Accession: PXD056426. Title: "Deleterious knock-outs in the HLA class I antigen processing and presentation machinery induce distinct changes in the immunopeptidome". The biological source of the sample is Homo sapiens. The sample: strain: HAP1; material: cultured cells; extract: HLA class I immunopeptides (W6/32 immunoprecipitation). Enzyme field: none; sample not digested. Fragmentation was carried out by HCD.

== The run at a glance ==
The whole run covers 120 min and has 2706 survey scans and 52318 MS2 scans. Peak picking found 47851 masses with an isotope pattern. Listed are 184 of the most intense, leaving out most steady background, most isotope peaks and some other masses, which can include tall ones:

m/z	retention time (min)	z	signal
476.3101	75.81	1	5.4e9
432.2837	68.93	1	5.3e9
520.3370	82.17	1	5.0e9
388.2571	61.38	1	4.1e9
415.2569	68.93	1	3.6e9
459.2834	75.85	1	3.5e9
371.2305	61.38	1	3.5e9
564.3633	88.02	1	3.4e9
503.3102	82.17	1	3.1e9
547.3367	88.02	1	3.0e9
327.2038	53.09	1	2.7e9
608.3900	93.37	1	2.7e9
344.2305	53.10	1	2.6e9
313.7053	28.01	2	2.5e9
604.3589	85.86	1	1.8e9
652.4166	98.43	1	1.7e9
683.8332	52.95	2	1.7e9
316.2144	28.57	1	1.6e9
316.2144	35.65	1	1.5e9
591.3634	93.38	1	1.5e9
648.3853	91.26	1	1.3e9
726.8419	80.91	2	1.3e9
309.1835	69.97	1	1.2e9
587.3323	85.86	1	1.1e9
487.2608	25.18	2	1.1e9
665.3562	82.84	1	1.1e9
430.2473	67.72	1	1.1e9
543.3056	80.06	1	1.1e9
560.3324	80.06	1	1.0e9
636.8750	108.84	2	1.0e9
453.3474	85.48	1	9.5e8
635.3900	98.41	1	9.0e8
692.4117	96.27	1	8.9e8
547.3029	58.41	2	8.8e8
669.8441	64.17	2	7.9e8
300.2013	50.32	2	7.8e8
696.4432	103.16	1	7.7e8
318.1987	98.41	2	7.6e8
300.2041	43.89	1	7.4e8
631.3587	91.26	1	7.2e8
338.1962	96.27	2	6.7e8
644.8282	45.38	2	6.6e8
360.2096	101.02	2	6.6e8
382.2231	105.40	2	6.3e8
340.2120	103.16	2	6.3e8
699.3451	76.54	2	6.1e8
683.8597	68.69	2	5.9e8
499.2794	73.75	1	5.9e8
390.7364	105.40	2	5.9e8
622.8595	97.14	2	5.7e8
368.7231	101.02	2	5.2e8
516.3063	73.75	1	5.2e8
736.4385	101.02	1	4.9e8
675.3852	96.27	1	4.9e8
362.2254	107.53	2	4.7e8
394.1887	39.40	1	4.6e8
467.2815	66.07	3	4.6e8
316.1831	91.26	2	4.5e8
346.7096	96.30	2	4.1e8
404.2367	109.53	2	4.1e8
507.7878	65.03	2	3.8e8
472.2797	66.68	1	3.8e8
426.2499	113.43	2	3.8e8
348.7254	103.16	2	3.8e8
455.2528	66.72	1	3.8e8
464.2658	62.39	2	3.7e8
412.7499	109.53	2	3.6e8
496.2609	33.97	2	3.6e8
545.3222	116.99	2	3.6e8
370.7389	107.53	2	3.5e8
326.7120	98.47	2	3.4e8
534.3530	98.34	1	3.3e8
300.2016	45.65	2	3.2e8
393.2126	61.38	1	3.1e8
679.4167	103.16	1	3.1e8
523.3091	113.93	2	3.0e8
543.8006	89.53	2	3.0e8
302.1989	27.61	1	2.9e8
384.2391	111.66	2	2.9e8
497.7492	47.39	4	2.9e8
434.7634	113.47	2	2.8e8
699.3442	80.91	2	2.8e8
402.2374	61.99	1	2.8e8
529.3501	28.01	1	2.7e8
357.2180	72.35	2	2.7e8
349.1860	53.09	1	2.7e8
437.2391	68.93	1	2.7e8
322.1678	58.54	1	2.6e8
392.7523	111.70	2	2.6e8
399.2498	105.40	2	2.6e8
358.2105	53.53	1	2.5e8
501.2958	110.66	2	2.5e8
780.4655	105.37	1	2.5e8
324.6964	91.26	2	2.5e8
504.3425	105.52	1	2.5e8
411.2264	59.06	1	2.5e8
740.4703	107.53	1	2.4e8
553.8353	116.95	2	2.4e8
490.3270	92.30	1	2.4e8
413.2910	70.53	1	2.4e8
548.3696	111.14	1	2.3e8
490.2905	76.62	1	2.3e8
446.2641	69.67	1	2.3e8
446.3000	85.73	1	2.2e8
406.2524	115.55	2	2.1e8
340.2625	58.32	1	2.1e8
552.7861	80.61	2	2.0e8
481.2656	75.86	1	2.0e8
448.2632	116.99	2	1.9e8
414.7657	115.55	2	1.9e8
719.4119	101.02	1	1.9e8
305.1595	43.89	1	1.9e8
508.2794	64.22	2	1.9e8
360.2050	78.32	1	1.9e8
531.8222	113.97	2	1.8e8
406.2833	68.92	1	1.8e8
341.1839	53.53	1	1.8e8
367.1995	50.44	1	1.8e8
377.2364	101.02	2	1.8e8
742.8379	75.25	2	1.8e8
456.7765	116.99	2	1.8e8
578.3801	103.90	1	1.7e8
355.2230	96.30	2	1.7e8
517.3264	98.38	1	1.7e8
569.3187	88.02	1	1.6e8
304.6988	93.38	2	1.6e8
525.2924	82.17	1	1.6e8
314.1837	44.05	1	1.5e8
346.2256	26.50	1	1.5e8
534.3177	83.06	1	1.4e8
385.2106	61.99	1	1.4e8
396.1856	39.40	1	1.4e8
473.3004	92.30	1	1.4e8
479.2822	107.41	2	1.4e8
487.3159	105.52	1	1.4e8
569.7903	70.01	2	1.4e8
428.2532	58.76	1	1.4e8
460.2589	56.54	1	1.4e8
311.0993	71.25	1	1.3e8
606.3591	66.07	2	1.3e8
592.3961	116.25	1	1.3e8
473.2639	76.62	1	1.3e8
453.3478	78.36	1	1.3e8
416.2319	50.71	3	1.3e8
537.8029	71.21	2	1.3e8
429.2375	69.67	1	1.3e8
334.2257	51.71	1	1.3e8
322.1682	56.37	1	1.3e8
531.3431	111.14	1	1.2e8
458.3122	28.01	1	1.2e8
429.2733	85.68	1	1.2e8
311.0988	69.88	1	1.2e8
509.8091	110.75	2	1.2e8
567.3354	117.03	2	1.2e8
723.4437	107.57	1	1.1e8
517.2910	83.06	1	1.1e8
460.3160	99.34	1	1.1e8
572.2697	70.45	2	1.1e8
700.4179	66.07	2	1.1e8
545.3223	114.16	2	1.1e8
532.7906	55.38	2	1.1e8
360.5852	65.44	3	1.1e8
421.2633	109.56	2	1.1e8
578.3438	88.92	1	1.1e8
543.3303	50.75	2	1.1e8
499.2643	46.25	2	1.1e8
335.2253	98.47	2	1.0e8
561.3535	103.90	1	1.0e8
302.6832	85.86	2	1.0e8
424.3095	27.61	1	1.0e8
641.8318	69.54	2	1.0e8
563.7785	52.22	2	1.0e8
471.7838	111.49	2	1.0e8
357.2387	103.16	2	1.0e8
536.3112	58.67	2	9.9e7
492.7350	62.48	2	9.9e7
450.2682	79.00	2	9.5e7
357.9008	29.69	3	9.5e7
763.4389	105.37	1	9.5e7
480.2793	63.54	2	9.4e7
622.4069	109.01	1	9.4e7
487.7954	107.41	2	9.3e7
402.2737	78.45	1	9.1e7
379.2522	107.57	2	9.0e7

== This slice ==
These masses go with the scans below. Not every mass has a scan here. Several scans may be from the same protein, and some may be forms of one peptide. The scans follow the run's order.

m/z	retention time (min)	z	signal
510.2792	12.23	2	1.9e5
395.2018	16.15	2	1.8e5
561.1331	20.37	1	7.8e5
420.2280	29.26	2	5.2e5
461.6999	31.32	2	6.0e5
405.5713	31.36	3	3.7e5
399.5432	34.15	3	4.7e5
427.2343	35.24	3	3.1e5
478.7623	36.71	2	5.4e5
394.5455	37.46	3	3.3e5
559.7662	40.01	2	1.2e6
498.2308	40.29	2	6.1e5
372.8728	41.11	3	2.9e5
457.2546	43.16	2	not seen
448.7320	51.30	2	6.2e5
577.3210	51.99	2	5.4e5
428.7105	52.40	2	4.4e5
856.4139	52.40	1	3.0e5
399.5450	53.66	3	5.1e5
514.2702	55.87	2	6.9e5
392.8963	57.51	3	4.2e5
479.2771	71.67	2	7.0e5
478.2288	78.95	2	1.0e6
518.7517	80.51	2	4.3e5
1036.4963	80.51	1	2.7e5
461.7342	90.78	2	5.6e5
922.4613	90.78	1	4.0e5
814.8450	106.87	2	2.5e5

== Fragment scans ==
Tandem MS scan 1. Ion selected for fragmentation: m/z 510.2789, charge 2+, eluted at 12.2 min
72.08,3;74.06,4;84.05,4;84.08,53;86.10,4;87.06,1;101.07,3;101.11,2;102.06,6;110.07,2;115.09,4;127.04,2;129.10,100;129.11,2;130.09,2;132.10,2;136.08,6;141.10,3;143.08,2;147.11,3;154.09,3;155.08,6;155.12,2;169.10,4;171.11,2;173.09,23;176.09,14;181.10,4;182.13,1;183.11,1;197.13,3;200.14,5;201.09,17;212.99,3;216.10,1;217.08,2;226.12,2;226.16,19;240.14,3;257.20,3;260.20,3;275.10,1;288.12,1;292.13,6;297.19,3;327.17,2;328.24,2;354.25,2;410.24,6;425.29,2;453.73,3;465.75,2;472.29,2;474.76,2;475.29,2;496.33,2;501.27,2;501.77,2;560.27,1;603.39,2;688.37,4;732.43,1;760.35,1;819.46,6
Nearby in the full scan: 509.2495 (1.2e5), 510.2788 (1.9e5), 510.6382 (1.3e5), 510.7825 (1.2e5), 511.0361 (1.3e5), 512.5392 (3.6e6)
Ions assigned: imm(K-NH3) 84.08 | a2 173.09 | b2 201.09 | y7 819.46 | y7++ 410.24 | imm(E) 102.06 | imm(L/I) 86.10 | imm(E-H2O) 84.05 | y2 260.20 | imm(Q) 101.07 | y5 603.39 | imm(K) 101.11 | y1 132.10 | y8-H2O++ 465.75 | p-H2O++ 501.27 | p-NH3++ 501.77 | y4 475.29 | y8++ 474.76 | internal KSQK 472.29 | b3 288.12 | y6 732.43 | b7 760.35
Shortlist:
* AESEKSQKL (confident, 99%)
Protein: Nuclear mitotic apparatus protein 1 (NUMA1, Q14980)

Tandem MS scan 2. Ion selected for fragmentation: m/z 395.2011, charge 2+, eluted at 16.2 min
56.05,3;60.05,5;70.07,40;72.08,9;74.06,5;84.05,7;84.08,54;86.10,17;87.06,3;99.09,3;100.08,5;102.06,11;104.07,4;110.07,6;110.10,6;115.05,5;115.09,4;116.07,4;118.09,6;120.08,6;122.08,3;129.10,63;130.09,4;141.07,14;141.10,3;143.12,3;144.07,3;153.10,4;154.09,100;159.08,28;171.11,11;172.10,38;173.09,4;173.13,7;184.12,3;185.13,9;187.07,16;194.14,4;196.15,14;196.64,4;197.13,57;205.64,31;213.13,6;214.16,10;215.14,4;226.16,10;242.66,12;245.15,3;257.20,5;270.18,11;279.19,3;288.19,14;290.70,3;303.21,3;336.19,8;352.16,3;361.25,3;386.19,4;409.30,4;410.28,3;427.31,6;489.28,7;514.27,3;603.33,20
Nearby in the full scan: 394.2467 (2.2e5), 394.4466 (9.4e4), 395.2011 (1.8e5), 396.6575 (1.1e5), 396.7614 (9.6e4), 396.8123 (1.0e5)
Ions assigned: a2 159.08 | y7 603.33 | imm(L/I) 86.10 | b2 187.07 | imm(E) 102.06 | imm(E-H2O) 84.05 | y5 489.28 | imm(S) 60.05 | p-H2O++ 386.19
Shortlist:
* GEGGGGSRL (probable, 90%)
Protein: SH2B adapter protein 1 (SH2B1, Q9NRF2)

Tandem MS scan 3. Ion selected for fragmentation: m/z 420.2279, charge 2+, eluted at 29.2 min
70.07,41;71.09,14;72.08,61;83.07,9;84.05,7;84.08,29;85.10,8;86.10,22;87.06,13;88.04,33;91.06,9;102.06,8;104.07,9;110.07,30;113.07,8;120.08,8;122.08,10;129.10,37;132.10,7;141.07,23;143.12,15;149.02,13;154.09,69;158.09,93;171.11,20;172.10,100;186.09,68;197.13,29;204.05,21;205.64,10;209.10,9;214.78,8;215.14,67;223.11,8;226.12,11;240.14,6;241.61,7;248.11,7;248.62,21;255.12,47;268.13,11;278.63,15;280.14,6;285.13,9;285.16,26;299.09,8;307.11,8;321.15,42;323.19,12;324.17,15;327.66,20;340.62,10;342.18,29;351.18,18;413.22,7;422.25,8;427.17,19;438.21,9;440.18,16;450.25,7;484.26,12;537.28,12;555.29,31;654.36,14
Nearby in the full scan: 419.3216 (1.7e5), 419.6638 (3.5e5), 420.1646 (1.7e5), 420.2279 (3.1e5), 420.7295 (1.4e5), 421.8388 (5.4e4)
Ions assigned: a2 158.09 | b2 186.09 | imm(V) 72.08 | y6 555.29 | imm(H) 110.07 | y3 342.18 | b3 285.16 | internal AAAH 351.18 | y3-H2O 324.17 | y7 654.36 | a1 87.06 | y5 484.26 | y6-H2O 537.28 | b3-NH3 268.13 | y4 413.22 | internal AAH 280.14
Shortlist:
* NAVAAAHSV (confident, 99%)
Protein: Exocyst complex component 4 (EXOC4, Q96A65)

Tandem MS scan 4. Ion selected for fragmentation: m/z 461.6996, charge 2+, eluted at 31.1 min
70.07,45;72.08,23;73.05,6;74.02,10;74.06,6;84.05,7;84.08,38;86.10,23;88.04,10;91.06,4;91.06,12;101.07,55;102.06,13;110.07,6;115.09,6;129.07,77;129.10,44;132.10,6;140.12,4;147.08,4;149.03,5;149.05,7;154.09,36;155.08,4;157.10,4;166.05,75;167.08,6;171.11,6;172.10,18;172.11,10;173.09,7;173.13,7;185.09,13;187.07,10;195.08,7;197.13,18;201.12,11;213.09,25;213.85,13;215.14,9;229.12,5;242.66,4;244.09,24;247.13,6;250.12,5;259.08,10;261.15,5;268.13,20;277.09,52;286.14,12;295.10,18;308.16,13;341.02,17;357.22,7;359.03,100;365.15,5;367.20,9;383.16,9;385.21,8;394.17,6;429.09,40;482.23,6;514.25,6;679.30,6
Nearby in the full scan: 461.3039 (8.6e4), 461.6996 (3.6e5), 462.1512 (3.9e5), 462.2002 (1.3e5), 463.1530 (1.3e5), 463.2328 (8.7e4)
Ions assigned: b2 129.07 | y1 166.05 | a2 101.07 | y2-H2O 277.09 | imm(P) 70.07 | b3 244.09 | imm(V) 72.08 | internal PST-H2O 268.13 | y2 295.10 | imm(E) 102.06 | internal PST 286.14 | imm(D) 88.04 | internal PSTV 385.21 | imm(E-H2O) 84.05 | y3 394.17 | imm(T) 74.06 | internal PSTVE 514.25 | y6 679.30
Shortlist:
* GADPSTVEM[Oxidation] (confident, 99%)
Protein: FACT complex subunit SPT16 (SUPT16H, Q9Y5B9)

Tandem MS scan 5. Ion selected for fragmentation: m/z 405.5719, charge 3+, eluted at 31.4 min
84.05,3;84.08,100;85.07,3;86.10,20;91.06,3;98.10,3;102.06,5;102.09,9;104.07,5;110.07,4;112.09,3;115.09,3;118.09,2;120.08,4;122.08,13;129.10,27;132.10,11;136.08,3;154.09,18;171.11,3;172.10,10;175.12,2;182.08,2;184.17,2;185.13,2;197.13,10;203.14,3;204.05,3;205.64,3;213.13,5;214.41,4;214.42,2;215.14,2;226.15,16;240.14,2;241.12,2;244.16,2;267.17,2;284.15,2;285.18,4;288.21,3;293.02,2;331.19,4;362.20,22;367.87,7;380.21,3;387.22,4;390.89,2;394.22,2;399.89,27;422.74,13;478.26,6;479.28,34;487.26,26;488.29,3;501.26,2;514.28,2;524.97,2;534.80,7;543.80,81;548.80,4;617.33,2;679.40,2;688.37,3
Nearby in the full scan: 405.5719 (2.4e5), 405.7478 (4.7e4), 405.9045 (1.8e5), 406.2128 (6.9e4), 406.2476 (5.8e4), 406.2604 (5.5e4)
Ions assigned: imm(K-NH3) 84.08 | y9++ 543.80 | y8++ 479.28 | p-NH3+++ 399.89 | imm(L/I) 86.10 | y7++ 422.74 | y1 132.10 | y9-H2O++ 534.80 | imm(E) 102.06 | y6 688.37 | imm(R-NH3) 112.09 | y2 288.21 | y4 488.29 | imm(E-H2O) 84.05 | b2-H2O 240.14 | b2-NH3 241.12 | y5 617.33
Shortlist:
* KELRAEAERL (confident, 99%)
Protein: Nuclear mitotic apparatus protein 1 (NUMA1, Q14980)

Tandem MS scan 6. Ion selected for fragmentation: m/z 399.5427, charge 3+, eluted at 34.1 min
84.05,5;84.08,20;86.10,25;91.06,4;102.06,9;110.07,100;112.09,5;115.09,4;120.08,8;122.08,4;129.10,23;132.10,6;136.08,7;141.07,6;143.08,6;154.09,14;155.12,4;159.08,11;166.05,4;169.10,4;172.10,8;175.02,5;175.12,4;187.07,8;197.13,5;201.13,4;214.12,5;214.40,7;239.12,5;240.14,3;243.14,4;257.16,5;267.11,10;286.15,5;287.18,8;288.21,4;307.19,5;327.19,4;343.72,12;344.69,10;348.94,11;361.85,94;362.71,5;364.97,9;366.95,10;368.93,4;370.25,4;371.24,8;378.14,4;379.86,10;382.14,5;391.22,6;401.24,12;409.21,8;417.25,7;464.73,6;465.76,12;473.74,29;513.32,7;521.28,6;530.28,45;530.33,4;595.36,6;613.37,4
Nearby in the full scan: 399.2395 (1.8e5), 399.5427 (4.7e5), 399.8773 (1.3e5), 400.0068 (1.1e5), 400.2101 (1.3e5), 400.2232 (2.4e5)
Ions assigned: imm(H) 110.07 | y8++ 530.28 | imm(L/I) 86.10 | y5++ 343.72 | y6++ 401.24 | y7++ 465.76 | b2 267.11 | imm(E) 102.06 | y3 417.25 | y1 132.10 | y8-H2O++ 521.28 | imm(E-H2O) 84.05 | imm(R-NH3) 112.09 | a2 239.12 | b3-H2O 378.14 | y4 530.33 | y2 288.21
Shortlist:
* HEEDRLERL (confident, 99%)
Protein: Progesterone-induced-blocking factor 1 (PIBF1, Q8WXW3)

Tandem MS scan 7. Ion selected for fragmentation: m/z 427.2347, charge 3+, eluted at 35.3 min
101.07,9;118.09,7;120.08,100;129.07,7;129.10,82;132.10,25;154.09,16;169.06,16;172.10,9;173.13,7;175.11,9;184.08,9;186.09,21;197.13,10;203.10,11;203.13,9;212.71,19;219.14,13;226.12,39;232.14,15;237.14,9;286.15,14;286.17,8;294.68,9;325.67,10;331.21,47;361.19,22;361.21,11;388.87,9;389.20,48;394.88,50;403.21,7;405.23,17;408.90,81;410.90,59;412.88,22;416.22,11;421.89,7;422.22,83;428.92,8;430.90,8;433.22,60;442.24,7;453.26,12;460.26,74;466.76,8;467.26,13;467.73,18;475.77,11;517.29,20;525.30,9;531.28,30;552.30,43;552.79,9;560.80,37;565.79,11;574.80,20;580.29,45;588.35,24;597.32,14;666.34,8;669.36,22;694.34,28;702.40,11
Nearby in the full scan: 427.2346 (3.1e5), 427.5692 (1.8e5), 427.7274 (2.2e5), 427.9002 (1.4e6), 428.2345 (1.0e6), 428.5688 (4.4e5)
Ions assigned: b8++ 531.28 | y1 132.10 | b9++ 574.80 | y2 219.14 | b9-H2O++ 565.79 | a2 203.10 | imm(Q) 101.07 | y8++ 525.30
Shortlist:
* TEYRRQVQSL (probable, 85%)
Protein: Vimentin (VIM, P08670)

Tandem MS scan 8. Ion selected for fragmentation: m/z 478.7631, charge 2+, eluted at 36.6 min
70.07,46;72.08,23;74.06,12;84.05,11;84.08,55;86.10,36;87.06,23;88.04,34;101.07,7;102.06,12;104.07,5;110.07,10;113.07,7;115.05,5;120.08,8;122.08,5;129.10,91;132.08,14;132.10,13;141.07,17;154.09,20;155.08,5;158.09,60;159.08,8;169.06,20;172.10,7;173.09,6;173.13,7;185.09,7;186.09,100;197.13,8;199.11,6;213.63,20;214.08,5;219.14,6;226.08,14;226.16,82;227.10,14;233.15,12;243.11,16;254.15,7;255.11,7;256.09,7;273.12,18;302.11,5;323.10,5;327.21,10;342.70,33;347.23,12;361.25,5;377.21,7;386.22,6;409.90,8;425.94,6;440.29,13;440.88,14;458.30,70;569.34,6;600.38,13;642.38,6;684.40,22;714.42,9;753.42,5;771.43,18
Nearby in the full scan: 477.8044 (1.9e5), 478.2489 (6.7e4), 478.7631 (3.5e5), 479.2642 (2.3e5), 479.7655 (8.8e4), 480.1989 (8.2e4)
Ions assigned: b2 186.09 | internal PK 226.16 | y4 458.30 | a2 158.09 | imm(K-NH3) 84.08 | imm(P) 70.07 | imm(L/I) 86.10 | y6++ 342.70 | a1 87.06 | y6 684.40 | b2-NH3 169.06 | b3 273.12 | y7 771.43 | internal AS-H2O 141.07 | internal PE 227.10 | y1 132.10 | y4-H2O 440.29 | imm(E) 102.06 | y2 233.15 | imm(T) 74.06 | imm(E-H2O) 84.05 | internal PKT 327.21 | internal AS 159.08 | y7-H2O++ 377.21 | b3-NH3 256.09 | b3-H2O 255.11 | internal SP 185.09 | y5-H2O 569.34 | y7++ 386.22 | internal PE-CO 199.11 | y3 361.25 | y7-H2O 753.42
Shortlist:
* NASPEPKTL (confident, 99%)
Protein: Claspin (CLSPN, Q9HAW4)

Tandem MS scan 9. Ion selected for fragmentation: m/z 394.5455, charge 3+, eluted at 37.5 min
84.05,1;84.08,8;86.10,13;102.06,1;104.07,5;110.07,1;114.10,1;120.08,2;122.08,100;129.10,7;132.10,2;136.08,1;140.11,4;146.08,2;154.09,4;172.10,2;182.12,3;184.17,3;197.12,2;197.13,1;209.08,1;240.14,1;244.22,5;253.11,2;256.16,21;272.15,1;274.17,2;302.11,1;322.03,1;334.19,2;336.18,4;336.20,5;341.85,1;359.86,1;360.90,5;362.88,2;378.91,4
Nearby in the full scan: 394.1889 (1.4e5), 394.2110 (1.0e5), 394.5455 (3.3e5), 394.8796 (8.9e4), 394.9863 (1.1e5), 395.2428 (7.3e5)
Ions assigned: -
Shortlist: not identified

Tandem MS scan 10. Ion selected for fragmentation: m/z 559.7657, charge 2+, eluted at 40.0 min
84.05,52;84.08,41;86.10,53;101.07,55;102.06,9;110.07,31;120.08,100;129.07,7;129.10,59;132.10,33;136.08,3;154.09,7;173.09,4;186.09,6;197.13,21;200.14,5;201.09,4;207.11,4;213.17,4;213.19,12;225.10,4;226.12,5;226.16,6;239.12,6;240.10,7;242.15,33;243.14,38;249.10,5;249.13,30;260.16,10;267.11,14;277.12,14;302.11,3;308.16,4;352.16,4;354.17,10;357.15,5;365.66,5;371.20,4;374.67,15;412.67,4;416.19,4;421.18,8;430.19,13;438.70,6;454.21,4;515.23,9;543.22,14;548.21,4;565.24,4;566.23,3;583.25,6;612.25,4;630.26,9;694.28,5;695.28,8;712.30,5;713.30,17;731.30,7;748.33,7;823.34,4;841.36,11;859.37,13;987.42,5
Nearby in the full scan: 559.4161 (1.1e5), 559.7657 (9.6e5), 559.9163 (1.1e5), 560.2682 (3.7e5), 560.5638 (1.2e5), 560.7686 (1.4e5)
Ions assigned: imm(F) 120.08 | imm(Q) 101.07 | imm(L/I) 86.10 | imm(E-H2O) 84.05 | y2-NH3 243.14 | y1 132.10 | y2-H2O 242.15 | imm(H) 110.07 | a2 249.13 | b6-H2O 713.30 | internal EH 267.11 | b4 543.22 | b2 277.12 | b7++ 430.19 | b7 859.37 | b7-H2O 841.36 | y2 260.16 | imm(E) 102.06 | a4 515.23 | b5 630.26 | b7-H2O++ 421.18 | b6 731.30 | internal EH-CO 239.12 | b6-H2O++ 357.15 | internal EH-H2O 249.10 | b8 987.42 | internal HSTQ 454.21 | internal HS 225.10 | b5-H2O 612.25 | y3-NH3 371.20
Shortlist:
* FEEHSTQQL (confident, 99%)
Protein: Metal transporter CNNM1 (CNNM1, Q9NRU3)

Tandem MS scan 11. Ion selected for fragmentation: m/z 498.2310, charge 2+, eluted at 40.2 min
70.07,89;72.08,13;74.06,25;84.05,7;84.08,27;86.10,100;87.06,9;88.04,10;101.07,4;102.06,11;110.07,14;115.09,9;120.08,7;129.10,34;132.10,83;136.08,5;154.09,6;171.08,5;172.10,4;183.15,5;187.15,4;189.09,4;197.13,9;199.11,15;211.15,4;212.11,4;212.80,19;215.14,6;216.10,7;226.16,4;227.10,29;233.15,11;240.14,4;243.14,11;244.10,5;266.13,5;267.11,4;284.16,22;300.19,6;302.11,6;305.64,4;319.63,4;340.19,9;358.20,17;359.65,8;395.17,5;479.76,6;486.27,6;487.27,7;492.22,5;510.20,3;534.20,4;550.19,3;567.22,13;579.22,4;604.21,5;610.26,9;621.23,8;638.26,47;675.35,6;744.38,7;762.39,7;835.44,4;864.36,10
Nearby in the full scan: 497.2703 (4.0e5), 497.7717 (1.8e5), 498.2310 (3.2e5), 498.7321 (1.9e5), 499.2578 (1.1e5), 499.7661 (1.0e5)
Ions assigned: imm(L/I) 86.10 | imm(P) 70.07 | y1 132.10 | b6 638.26 | internal PE 227.10 | y3 358.20 | internal PE-CO 199.11 | imm(H) 110.07 | b5 567.22 | y2-H2O 243.14 | imm(E) 102.06 | b8 864.36 | a1 87.06 | a6 610.26 | y3-H2O 340.19 | b7-NH3++ 359.65 | b6-NH3 621.23 | imm(E-H2O) 84.05 | a2 216.10 | b2 244.10 | internal HGA 266.13 | internal EHGA 395.17 | b6++ 319.63 | internal EH 267.11 | b5-NH3 550.19 | b4 510.20
Shortlist:
* NEEHGAPEL (confident, 99%)
Protein: F-box only protein 42 (FBXO42, Q6P3S6)

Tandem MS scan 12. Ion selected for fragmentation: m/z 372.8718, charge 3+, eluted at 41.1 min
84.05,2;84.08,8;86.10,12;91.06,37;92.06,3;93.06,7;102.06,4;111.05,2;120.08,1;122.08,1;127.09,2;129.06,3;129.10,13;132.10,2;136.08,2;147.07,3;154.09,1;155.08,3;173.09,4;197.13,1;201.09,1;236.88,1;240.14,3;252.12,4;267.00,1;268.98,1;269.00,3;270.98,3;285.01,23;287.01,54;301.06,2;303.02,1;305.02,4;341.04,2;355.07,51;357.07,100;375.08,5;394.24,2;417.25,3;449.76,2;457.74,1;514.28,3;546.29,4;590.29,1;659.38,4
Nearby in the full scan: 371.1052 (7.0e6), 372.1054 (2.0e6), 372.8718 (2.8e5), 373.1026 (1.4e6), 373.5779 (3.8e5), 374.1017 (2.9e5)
Ions assigned: imm(L/I) 86.10 | imm(K-NH3) 84.08 | a2 173.09 | y5 659.38 | y4 546.29 | imm(E) 102.06 | y3 417.25 | y8-H2O++ 514.28 | y1 132.10 | y6++ 394.24 | y7-H2O++ 449.76 | imm(E-H2O) 84.05 | b2 201.09
Shortlist:
* AEEKLEREL (possible, 50%)
* AEEKLEERL (possible, 40%)
Another sequence also explains some of the peaks.

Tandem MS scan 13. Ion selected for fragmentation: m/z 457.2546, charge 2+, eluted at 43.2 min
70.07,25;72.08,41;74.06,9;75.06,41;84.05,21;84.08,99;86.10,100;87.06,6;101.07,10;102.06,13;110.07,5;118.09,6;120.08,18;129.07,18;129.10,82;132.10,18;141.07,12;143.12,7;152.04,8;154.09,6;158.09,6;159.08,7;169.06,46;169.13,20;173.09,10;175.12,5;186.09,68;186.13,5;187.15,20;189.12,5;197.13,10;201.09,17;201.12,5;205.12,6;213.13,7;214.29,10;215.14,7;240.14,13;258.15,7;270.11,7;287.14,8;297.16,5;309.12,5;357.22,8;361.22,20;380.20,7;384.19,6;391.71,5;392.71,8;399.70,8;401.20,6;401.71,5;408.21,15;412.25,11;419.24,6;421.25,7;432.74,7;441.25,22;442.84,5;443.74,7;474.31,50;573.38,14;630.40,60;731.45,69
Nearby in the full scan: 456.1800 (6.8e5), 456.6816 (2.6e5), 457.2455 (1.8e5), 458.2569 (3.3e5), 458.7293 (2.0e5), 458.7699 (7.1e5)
Ions assigned: -
Shortlist: no reliable match

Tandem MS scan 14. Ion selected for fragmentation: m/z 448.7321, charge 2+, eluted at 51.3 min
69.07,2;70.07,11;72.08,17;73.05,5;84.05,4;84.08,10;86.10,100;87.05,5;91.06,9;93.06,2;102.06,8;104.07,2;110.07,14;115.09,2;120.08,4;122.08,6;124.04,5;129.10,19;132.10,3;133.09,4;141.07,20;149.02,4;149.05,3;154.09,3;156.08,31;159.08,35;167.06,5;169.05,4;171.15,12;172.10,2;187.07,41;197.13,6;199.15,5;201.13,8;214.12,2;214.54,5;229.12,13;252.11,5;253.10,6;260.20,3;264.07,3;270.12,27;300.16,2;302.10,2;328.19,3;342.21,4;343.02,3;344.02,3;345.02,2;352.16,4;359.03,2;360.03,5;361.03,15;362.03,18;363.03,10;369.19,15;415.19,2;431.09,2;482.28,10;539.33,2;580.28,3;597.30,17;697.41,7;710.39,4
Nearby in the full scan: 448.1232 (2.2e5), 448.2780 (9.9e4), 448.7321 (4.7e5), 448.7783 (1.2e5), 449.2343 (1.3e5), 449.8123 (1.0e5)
Ions assigned: imm(L/I) 86.10 | b2 187.07 | a2 159.08 | y1 156.08 | y2 270.12 | imm(V) 72.08 | y5 597.30 | y3 369.19 | imm(H) 110.07 | internal ID 229.12 | y4 482.28 | imm(E) 102.06 | internal ID-CO 201.13 | y2-NH3 253.10 | y2-H2O 252.11 | y6 710.39 | y3-NH3 352.16 | internal IDI 342.21 | imm(E-H2O) 84.05 | y5-NH3 580.28 | internal DIV 328.19 | b3 300.16 | internal VN 214.12 | b4 415.19
Shortlist:
* GEIDIVNH (confident, 99%)
Protein: Oxysterol-binding protein 1 (OSBP, P22059)

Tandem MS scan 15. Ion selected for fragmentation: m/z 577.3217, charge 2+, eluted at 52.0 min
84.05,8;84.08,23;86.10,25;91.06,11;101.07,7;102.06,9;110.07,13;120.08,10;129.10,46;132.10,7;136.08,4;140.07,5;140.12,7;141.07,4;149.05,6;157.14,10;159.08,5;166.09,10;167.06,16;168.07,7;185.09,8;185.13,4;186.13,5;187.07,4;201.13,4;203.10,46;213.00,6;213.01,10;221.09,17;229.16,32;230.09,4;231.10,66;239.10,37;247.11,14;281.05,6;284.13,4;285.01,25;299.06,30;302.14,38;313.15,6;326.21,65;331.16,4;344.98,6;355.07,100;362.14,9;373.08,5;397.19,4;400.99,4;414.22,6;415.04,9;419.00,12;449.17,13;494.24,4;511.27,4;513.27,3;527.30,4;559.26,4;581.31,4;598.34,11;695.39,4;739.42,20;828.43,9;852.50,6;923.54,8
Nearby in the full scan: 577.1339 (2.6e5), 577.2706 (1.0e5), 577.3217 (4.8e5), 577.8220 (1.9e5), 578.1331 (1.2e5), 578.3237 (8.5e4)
Ions assigned: b2 231.10 | y3 326.21 | a2 203.10 | b3 302.14 | y2 229.16 | imm(L/I) 86.10 | imm(K-NH3) 84.08 | y7 739.42 | imm(E) 102.06 | b8 828.43 | y9 923.54 | imm(E-H2O) 84.05 | y1 132.10 | internal GKNN 414.22 | y8 852.50 | b3-H2O 284.13
Shortlist:
* TEAIGKNNPPL (confident, 99%)
Protein: Oxysterol-binding protein-related protein 11 (OSBPL11, Q9BXB4)

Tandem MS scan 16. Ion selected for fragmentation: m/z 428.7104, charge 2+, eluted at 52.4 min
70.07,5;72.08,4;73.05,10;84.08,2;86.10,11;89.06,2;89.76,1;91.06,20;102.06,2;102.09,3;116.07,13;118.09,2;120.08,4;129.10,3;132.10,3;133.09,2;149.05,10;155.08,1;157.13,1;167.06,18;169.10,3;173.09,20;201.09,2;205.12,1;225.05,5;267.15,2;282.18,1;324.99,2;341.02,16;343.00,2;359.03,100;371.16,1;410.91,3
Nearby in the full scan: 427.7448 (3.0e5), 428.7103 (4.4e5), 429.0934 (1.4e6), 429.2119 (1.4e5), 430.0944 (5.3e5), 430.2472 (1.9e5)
Ions assigned: y2 173.09 | y1 116.07 | imm(L/I) 86.10 | imm(P) 70.07 | imm(E) 102.06 | b2 201.09 | y2-H2O 155.08
Shortlist:
* AEDSPAIGP (probable, 90%)
Protein: Membrane-bound transcription factor site-2 protease (MBTPS2, O43462)

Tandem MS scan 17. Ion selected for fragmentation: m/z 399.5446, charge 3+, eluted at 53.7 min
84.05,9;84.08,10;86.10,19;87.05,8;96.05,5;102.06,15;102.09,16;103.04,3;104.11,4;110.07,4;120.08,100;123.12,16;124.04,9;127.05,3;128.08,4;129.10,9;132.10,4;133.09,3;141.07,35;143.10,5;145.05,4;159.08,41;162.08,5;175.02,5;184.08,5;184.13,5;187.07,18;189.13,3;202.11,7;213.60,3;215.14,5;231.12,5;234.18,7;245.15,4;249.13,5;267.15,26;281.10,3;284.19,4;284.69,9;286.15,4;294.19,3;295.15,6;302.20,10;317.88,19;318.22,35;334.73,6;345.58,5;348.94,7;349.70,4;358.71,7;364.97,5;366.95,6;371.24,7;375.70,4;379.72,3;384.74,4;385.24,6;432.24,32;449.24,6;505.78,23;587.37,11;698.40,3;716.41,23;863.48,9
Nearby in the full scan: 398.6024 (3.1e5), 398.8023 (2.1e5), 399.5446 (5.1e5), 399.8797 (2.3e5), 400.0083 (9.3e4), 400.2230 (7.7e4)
Ions assigned: imm(F) 120.08 | a2 159.08 | y7++ 432.24 | internal FF-CO 267.15 | y8++ 505.78 | y6 716.41 | imm(L/I) 86.10 | b2 187.07 | imm(E) 102.06 | y5 587.37 | imm(K-NH3) 84.08 | imm(E-H2O) 84.05 | y7 863.48 | y6++ 358.71 | internal FF 295.15 | y6-H2O++ 349.70 | y1 132.10 | y5++ 294.19 | y2 189.13 | y6-H2O 698.40
Shortlist:
* GEFFENRKGL (confident, 99%)
Protein: Protein Wiz (WIZ, O95785)

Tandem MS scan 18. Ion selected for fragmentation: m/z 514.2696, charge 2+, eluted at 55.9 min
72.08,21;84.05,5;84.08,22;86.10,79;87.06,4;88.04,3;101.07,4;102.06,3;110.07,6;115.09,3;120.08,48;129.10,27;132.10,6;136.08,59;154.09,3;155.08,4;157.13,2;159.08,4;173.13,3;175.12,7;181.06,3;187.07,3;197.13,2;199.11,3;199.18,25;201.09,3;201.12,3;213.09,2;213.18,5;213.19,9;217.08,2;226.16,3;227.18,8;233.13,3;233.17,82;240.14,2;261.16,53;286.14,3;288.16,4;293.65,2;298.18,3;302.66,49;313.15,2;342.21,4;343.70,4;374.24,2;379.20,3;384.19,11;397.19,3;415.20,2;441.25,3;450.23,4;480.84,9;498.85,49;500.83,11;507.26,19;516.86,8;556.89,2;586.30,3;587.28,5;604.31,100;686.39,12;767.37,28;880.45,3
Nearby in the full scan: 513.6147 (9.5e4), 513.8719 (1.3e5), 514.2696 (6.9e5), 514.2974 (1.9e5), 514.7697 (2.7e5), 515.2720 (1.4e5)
Ions assigned: y6 604.31 | a2 233.17 | imm(L/I) 86.10 | imm(Y) 136.08 | b2 261.16 | y6++ 302.66 | imm(F) 120.08 | y7 767.37 | y5 507.26 | y7++ 384.19 | y1 175.12 | y6-NH3 587.28 | y4 450.23 | internal PG 155.08 | y6-H2O 586.30 | y8 880.45 | y6-H2O++ 293.65
Shortlist:
* FLYPGSSTR (confident, 98%)
Protein: Denticleless protein homolog (DTL, Q9NZJ0)

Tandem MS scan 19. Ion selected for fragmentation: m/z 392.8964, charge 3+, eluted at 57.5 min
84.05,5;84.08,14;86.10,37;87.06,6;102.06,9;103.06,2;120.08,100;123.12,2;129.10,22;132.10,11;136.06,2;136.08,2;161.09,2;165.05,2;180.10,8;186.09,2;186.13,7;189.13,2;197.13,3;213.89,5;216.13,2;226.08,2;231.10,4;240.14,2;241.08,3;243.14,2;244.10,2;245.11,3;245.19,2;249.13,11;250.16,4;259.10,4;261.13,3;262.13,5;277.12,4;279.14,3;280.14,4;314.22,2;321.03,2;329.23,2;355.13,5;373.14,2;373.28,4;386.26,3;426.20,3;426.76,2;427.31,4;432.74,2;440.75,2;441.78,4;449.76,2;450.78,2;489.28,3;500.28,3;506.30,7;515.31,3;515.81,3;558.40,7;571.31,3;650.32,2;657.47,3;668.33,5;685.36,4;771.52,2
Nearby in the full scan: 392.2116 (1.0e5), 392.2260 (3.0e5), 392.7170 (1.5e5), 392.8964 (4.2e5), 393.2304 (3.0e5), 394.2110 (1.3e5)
Ions assigned: imm(F) 120.08 | imm(L/I) 86.10 | imm(K-NH3) 84.08 | a2 249.13 | y1 132.10 | imm(E) 102.06 | internal GK 186.13 | y5 558.40 | y9-H2O++ 506.30 | imm(N) 87.06 | internal EEN-H2O 355.13 | imm(E-H2O) 84.05 | b2 277.12 | internal GKKL 427.31 | internal EE-CO 231.10 | y8-H2O++ 441.78 | y3 373.28 | internal EE 259.10 | y9++ isotope 515.81 | y9++ 515.31 | internal EE-H2O 241.08 | y6 657.47 | y7++ 386.26 | internal GKK 314.22 | y8++ 450.78 | internal EN-H2O 226.08 | y2 245.19 | internal EN 244.10 | y7 771.52 | internal EEN 373.14
Shortlist:
* FEENVGKKLL (confident, 99%)
Protein: Metal transporter CNNM1 (CNNM1, Q9NRU3)

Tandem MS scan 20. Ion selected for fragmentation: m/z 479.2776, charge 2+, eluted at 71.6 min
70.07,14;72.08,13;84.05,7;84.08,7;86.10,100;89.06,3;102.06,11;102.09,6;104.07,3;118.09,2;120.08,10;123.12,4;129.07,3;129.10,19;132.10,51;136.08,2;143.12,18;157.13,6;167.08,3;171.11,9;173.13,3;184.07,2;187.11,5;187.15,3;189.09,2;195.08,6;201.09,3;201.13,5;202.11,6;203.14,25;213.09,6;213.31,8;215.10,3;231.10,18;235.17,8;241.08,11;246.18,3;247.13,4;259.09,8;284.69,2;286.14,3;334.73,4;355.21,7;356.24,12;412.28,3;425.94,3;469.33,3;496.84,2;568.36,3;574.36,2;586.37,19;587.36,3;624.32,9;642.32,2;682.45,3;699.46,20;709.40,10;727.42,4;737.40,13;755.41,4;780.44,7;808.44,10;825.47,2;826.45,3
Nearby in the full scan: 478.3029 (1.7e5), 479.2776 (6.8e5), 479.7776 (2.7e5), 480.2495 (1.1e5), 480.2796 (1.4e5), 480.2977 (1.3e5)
Ions assigned: imm(L/I) 86.10 | y1 132.10 | y2 203.14 | y7 699.46 | y6 586.37 | internal LG-CO 143.12 | a2 231.10 | b7-H2O 737.40 | a1 102.06 | b2-H2O 241.08 | b8-H2O 808.44 | b6-H2O 624.32 | internal LG 171.11 | b2 259.09 | imm(E-H2O) 84.05 | a7 727.42 | b7 755.41 | b8 826.45 | b6 642.32
Shortlist:
* EELGRGIAL (confident, 99%)
Protein: Mitochondrial potassium channel ATP-binding subunit (ABCB8, Q9NUT2)

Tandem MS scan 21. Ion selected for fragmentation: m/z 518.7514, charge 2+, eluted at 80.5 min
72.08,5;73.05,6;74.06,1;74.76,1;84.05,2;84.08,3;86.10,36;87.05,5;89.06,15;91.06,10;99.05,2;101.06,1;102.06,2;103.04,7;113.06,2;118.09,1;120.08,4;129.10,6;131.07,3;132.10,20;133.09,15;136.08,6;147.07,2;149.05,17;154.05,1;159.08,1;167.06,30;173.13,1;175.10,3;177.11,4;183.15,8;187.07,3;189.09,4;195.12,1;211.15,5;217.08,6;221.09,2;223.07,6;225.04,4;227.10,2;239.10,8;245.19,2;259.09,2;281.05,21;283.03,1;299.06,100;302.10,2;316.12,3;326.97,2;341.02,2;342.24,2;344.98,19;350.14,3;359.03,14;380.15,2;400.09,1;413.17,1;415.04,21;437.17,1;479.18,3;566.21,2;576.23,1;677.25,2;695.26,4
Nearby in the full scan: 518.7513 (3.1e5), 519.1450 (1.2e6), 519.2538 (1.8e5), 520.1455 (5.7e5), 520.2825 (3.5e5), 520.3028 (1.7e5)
Ions assigned: imm(L/I) 86.10 | y1 132.10 | imm(Y) 136.08 | b2 217.08 | a2 189.09 | b6 695.26 | b6-H2O 677.25 | y3 342.24 | imm(E) 102.06 | b5 566.21 | y2 245.19 | b3 380.15 | imm(E-H2O) 84.05 | b4 437.17
Shortlist:
* SEYGEEPIL (confident, 99%)
Protein: Zinc finger protein 609 (ZNF609, O15014)

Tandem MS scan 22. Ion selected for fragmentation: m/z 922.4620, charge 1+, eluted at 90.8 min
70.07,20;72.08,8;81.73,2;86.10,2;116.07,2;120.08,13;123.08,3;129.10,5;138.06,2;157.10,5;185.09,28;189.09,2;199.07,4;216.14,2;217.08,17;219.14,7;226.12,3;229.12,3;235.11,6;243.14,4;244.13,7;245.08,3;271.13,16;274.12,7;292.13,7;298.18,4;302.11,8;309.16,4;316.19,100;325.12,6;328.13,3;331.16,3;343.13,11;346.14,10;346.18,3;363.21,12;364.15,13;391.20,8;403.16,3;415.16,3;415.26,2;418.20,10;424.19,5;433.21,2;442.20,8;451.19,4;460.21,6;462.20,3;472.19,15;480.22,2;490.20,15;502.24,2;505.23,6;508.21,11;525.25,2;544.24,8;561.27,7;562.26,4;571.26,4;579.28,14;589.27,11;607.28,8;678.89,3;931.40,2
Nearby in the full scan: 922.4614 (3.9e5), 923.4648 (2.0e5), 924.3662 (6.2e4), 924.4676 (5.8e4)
Ions assigned: y3 316.19 | internal PS 185.09 | imm(P) 70.07 | b2 217.08 | b5-H2O 490.20 | a6 579.28 | imm(F) 120.08 | b3 364.15 | b6-H2O 589.27 | b5 508.21 | imm(V) 72.08 | b6 607.28 | internal FSGV 391.20 | y2 219.14 | internal FSG-H2O 274.12 | internal FSG 292.13 | internal SGV 244.13 | internal FS 235.11 | internal GV 157.10 | internal GV-CO 129.10 | y3-H2O 298.18 | b4 451.19 | internal SGV-H2O 226.12 | imm(L/I) 86.10 | a2 189.09 | y4 415.26 | a5 480.22
Shortlist:
* SEFSGVPSL (confident, 99%)
Protein: BCL-6 corepressor-like protein 1 (BCORL1, Q5H9F3)

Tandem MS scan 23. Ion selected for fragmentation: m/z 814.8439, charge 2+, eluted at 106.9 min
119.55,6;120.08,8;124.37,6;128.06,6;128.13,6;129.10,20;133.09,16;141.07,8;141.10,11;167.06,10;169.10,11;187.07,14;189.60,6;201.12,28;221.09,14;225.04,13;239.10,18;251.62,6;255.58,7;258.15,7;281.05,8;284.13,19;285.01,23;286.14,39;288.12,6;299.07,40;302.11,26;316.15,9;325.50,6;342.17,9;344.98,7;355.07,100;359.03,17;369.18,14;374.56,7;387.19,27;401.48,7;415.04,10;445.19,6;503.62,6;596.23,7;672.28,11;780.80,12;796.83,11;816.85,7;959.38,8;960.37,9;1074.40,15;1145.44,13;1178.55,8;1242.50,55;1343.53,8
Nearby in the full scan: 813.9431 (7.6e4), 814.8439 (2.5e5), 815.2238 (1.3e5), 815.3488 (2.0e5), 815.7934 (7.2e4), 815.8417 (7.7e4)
Ions assigned: -
Shortlist: no peptide assigned

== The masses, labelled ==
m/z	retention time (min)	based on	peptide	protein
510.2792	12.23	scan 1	AESEKSQKL	NUMA1
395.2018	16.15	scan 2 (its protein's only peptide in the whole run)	GEGGGGSRL	SH2B1 (rests on one peptide)
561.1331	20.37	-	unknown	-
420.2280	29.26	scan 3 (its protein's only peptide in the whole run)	NAVAAAHSV	EXOC4 (rests on one peptide)
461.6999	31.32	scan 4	GADPSTVEM[Oxidation]	SUPT16H
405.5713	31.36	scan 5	KELRAEAERL	NUMA1
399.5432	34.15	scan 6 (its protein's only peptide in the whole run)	HEEDRLERL	PIBF1 (rests on one peptide)
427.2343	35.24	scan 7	TEYRRQVQSL	VIM
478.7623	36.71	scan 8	NASPEPKTL	CLSPN
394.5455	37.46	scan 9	unknown	-
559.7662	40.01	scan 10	FEEHSTQQL	CNNM1
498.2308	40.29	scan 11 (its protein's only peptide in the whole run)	NEEHGAPEL	FBXO42 (rests on one peptide)
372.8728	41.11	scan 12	AEEKLEREL (uncertain)	-
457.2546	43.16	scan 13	unknown	-
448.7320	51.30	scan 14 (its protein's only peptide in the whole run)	GEIDIVNH	OSBP (rests on one peptide)
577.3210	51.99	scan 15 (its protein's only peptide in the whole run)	TEAIGKNNPPL	OSBPL11 (rests on one peptide)
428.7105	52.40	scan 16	AEDSPAIGP	MBTPS2
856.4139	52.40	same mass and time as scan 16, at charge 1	AEDSPAIGP	MBTPS2
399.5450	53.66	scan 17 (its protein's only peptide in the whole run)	GEFFENRKGL	WIZ (rests on one peptide)
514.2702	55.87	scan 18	FLYPGSSTR	DTL
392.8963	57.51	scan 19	FEENVGKKLL	CNNM1
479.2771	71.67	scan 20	EELGRGIAL	ABCB8
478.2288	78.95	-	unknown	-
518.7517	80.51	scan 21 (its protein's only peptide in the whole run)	SEYGEEPIL	ZNF609 (rests on one peptide)
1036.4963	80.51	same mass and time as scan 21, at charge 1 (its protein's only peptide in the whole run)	SEYGEEPIL	ZNF609 (rests on one peptide)
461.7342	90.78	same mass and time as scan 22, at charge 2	SEFSGVPSL	BCORL1
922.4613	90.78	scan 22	SEFSGVPSL	BCORL1
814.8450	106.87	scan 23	unknown	-

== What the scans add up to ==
- Scans 1 and 5: 2 peptides of Nuclear mitotic apparatus protein 1 (NUMA1, Q14980). These scans cover residues 1257-1265 and 1646-1655 of its 2115 residues.
- Scans 10 and 19: 2 peptides of Metal transporter CNNM1 (CNNM1, Q9NRU3). These scans cover residues 872-880 and 913-922 of its 951 residues.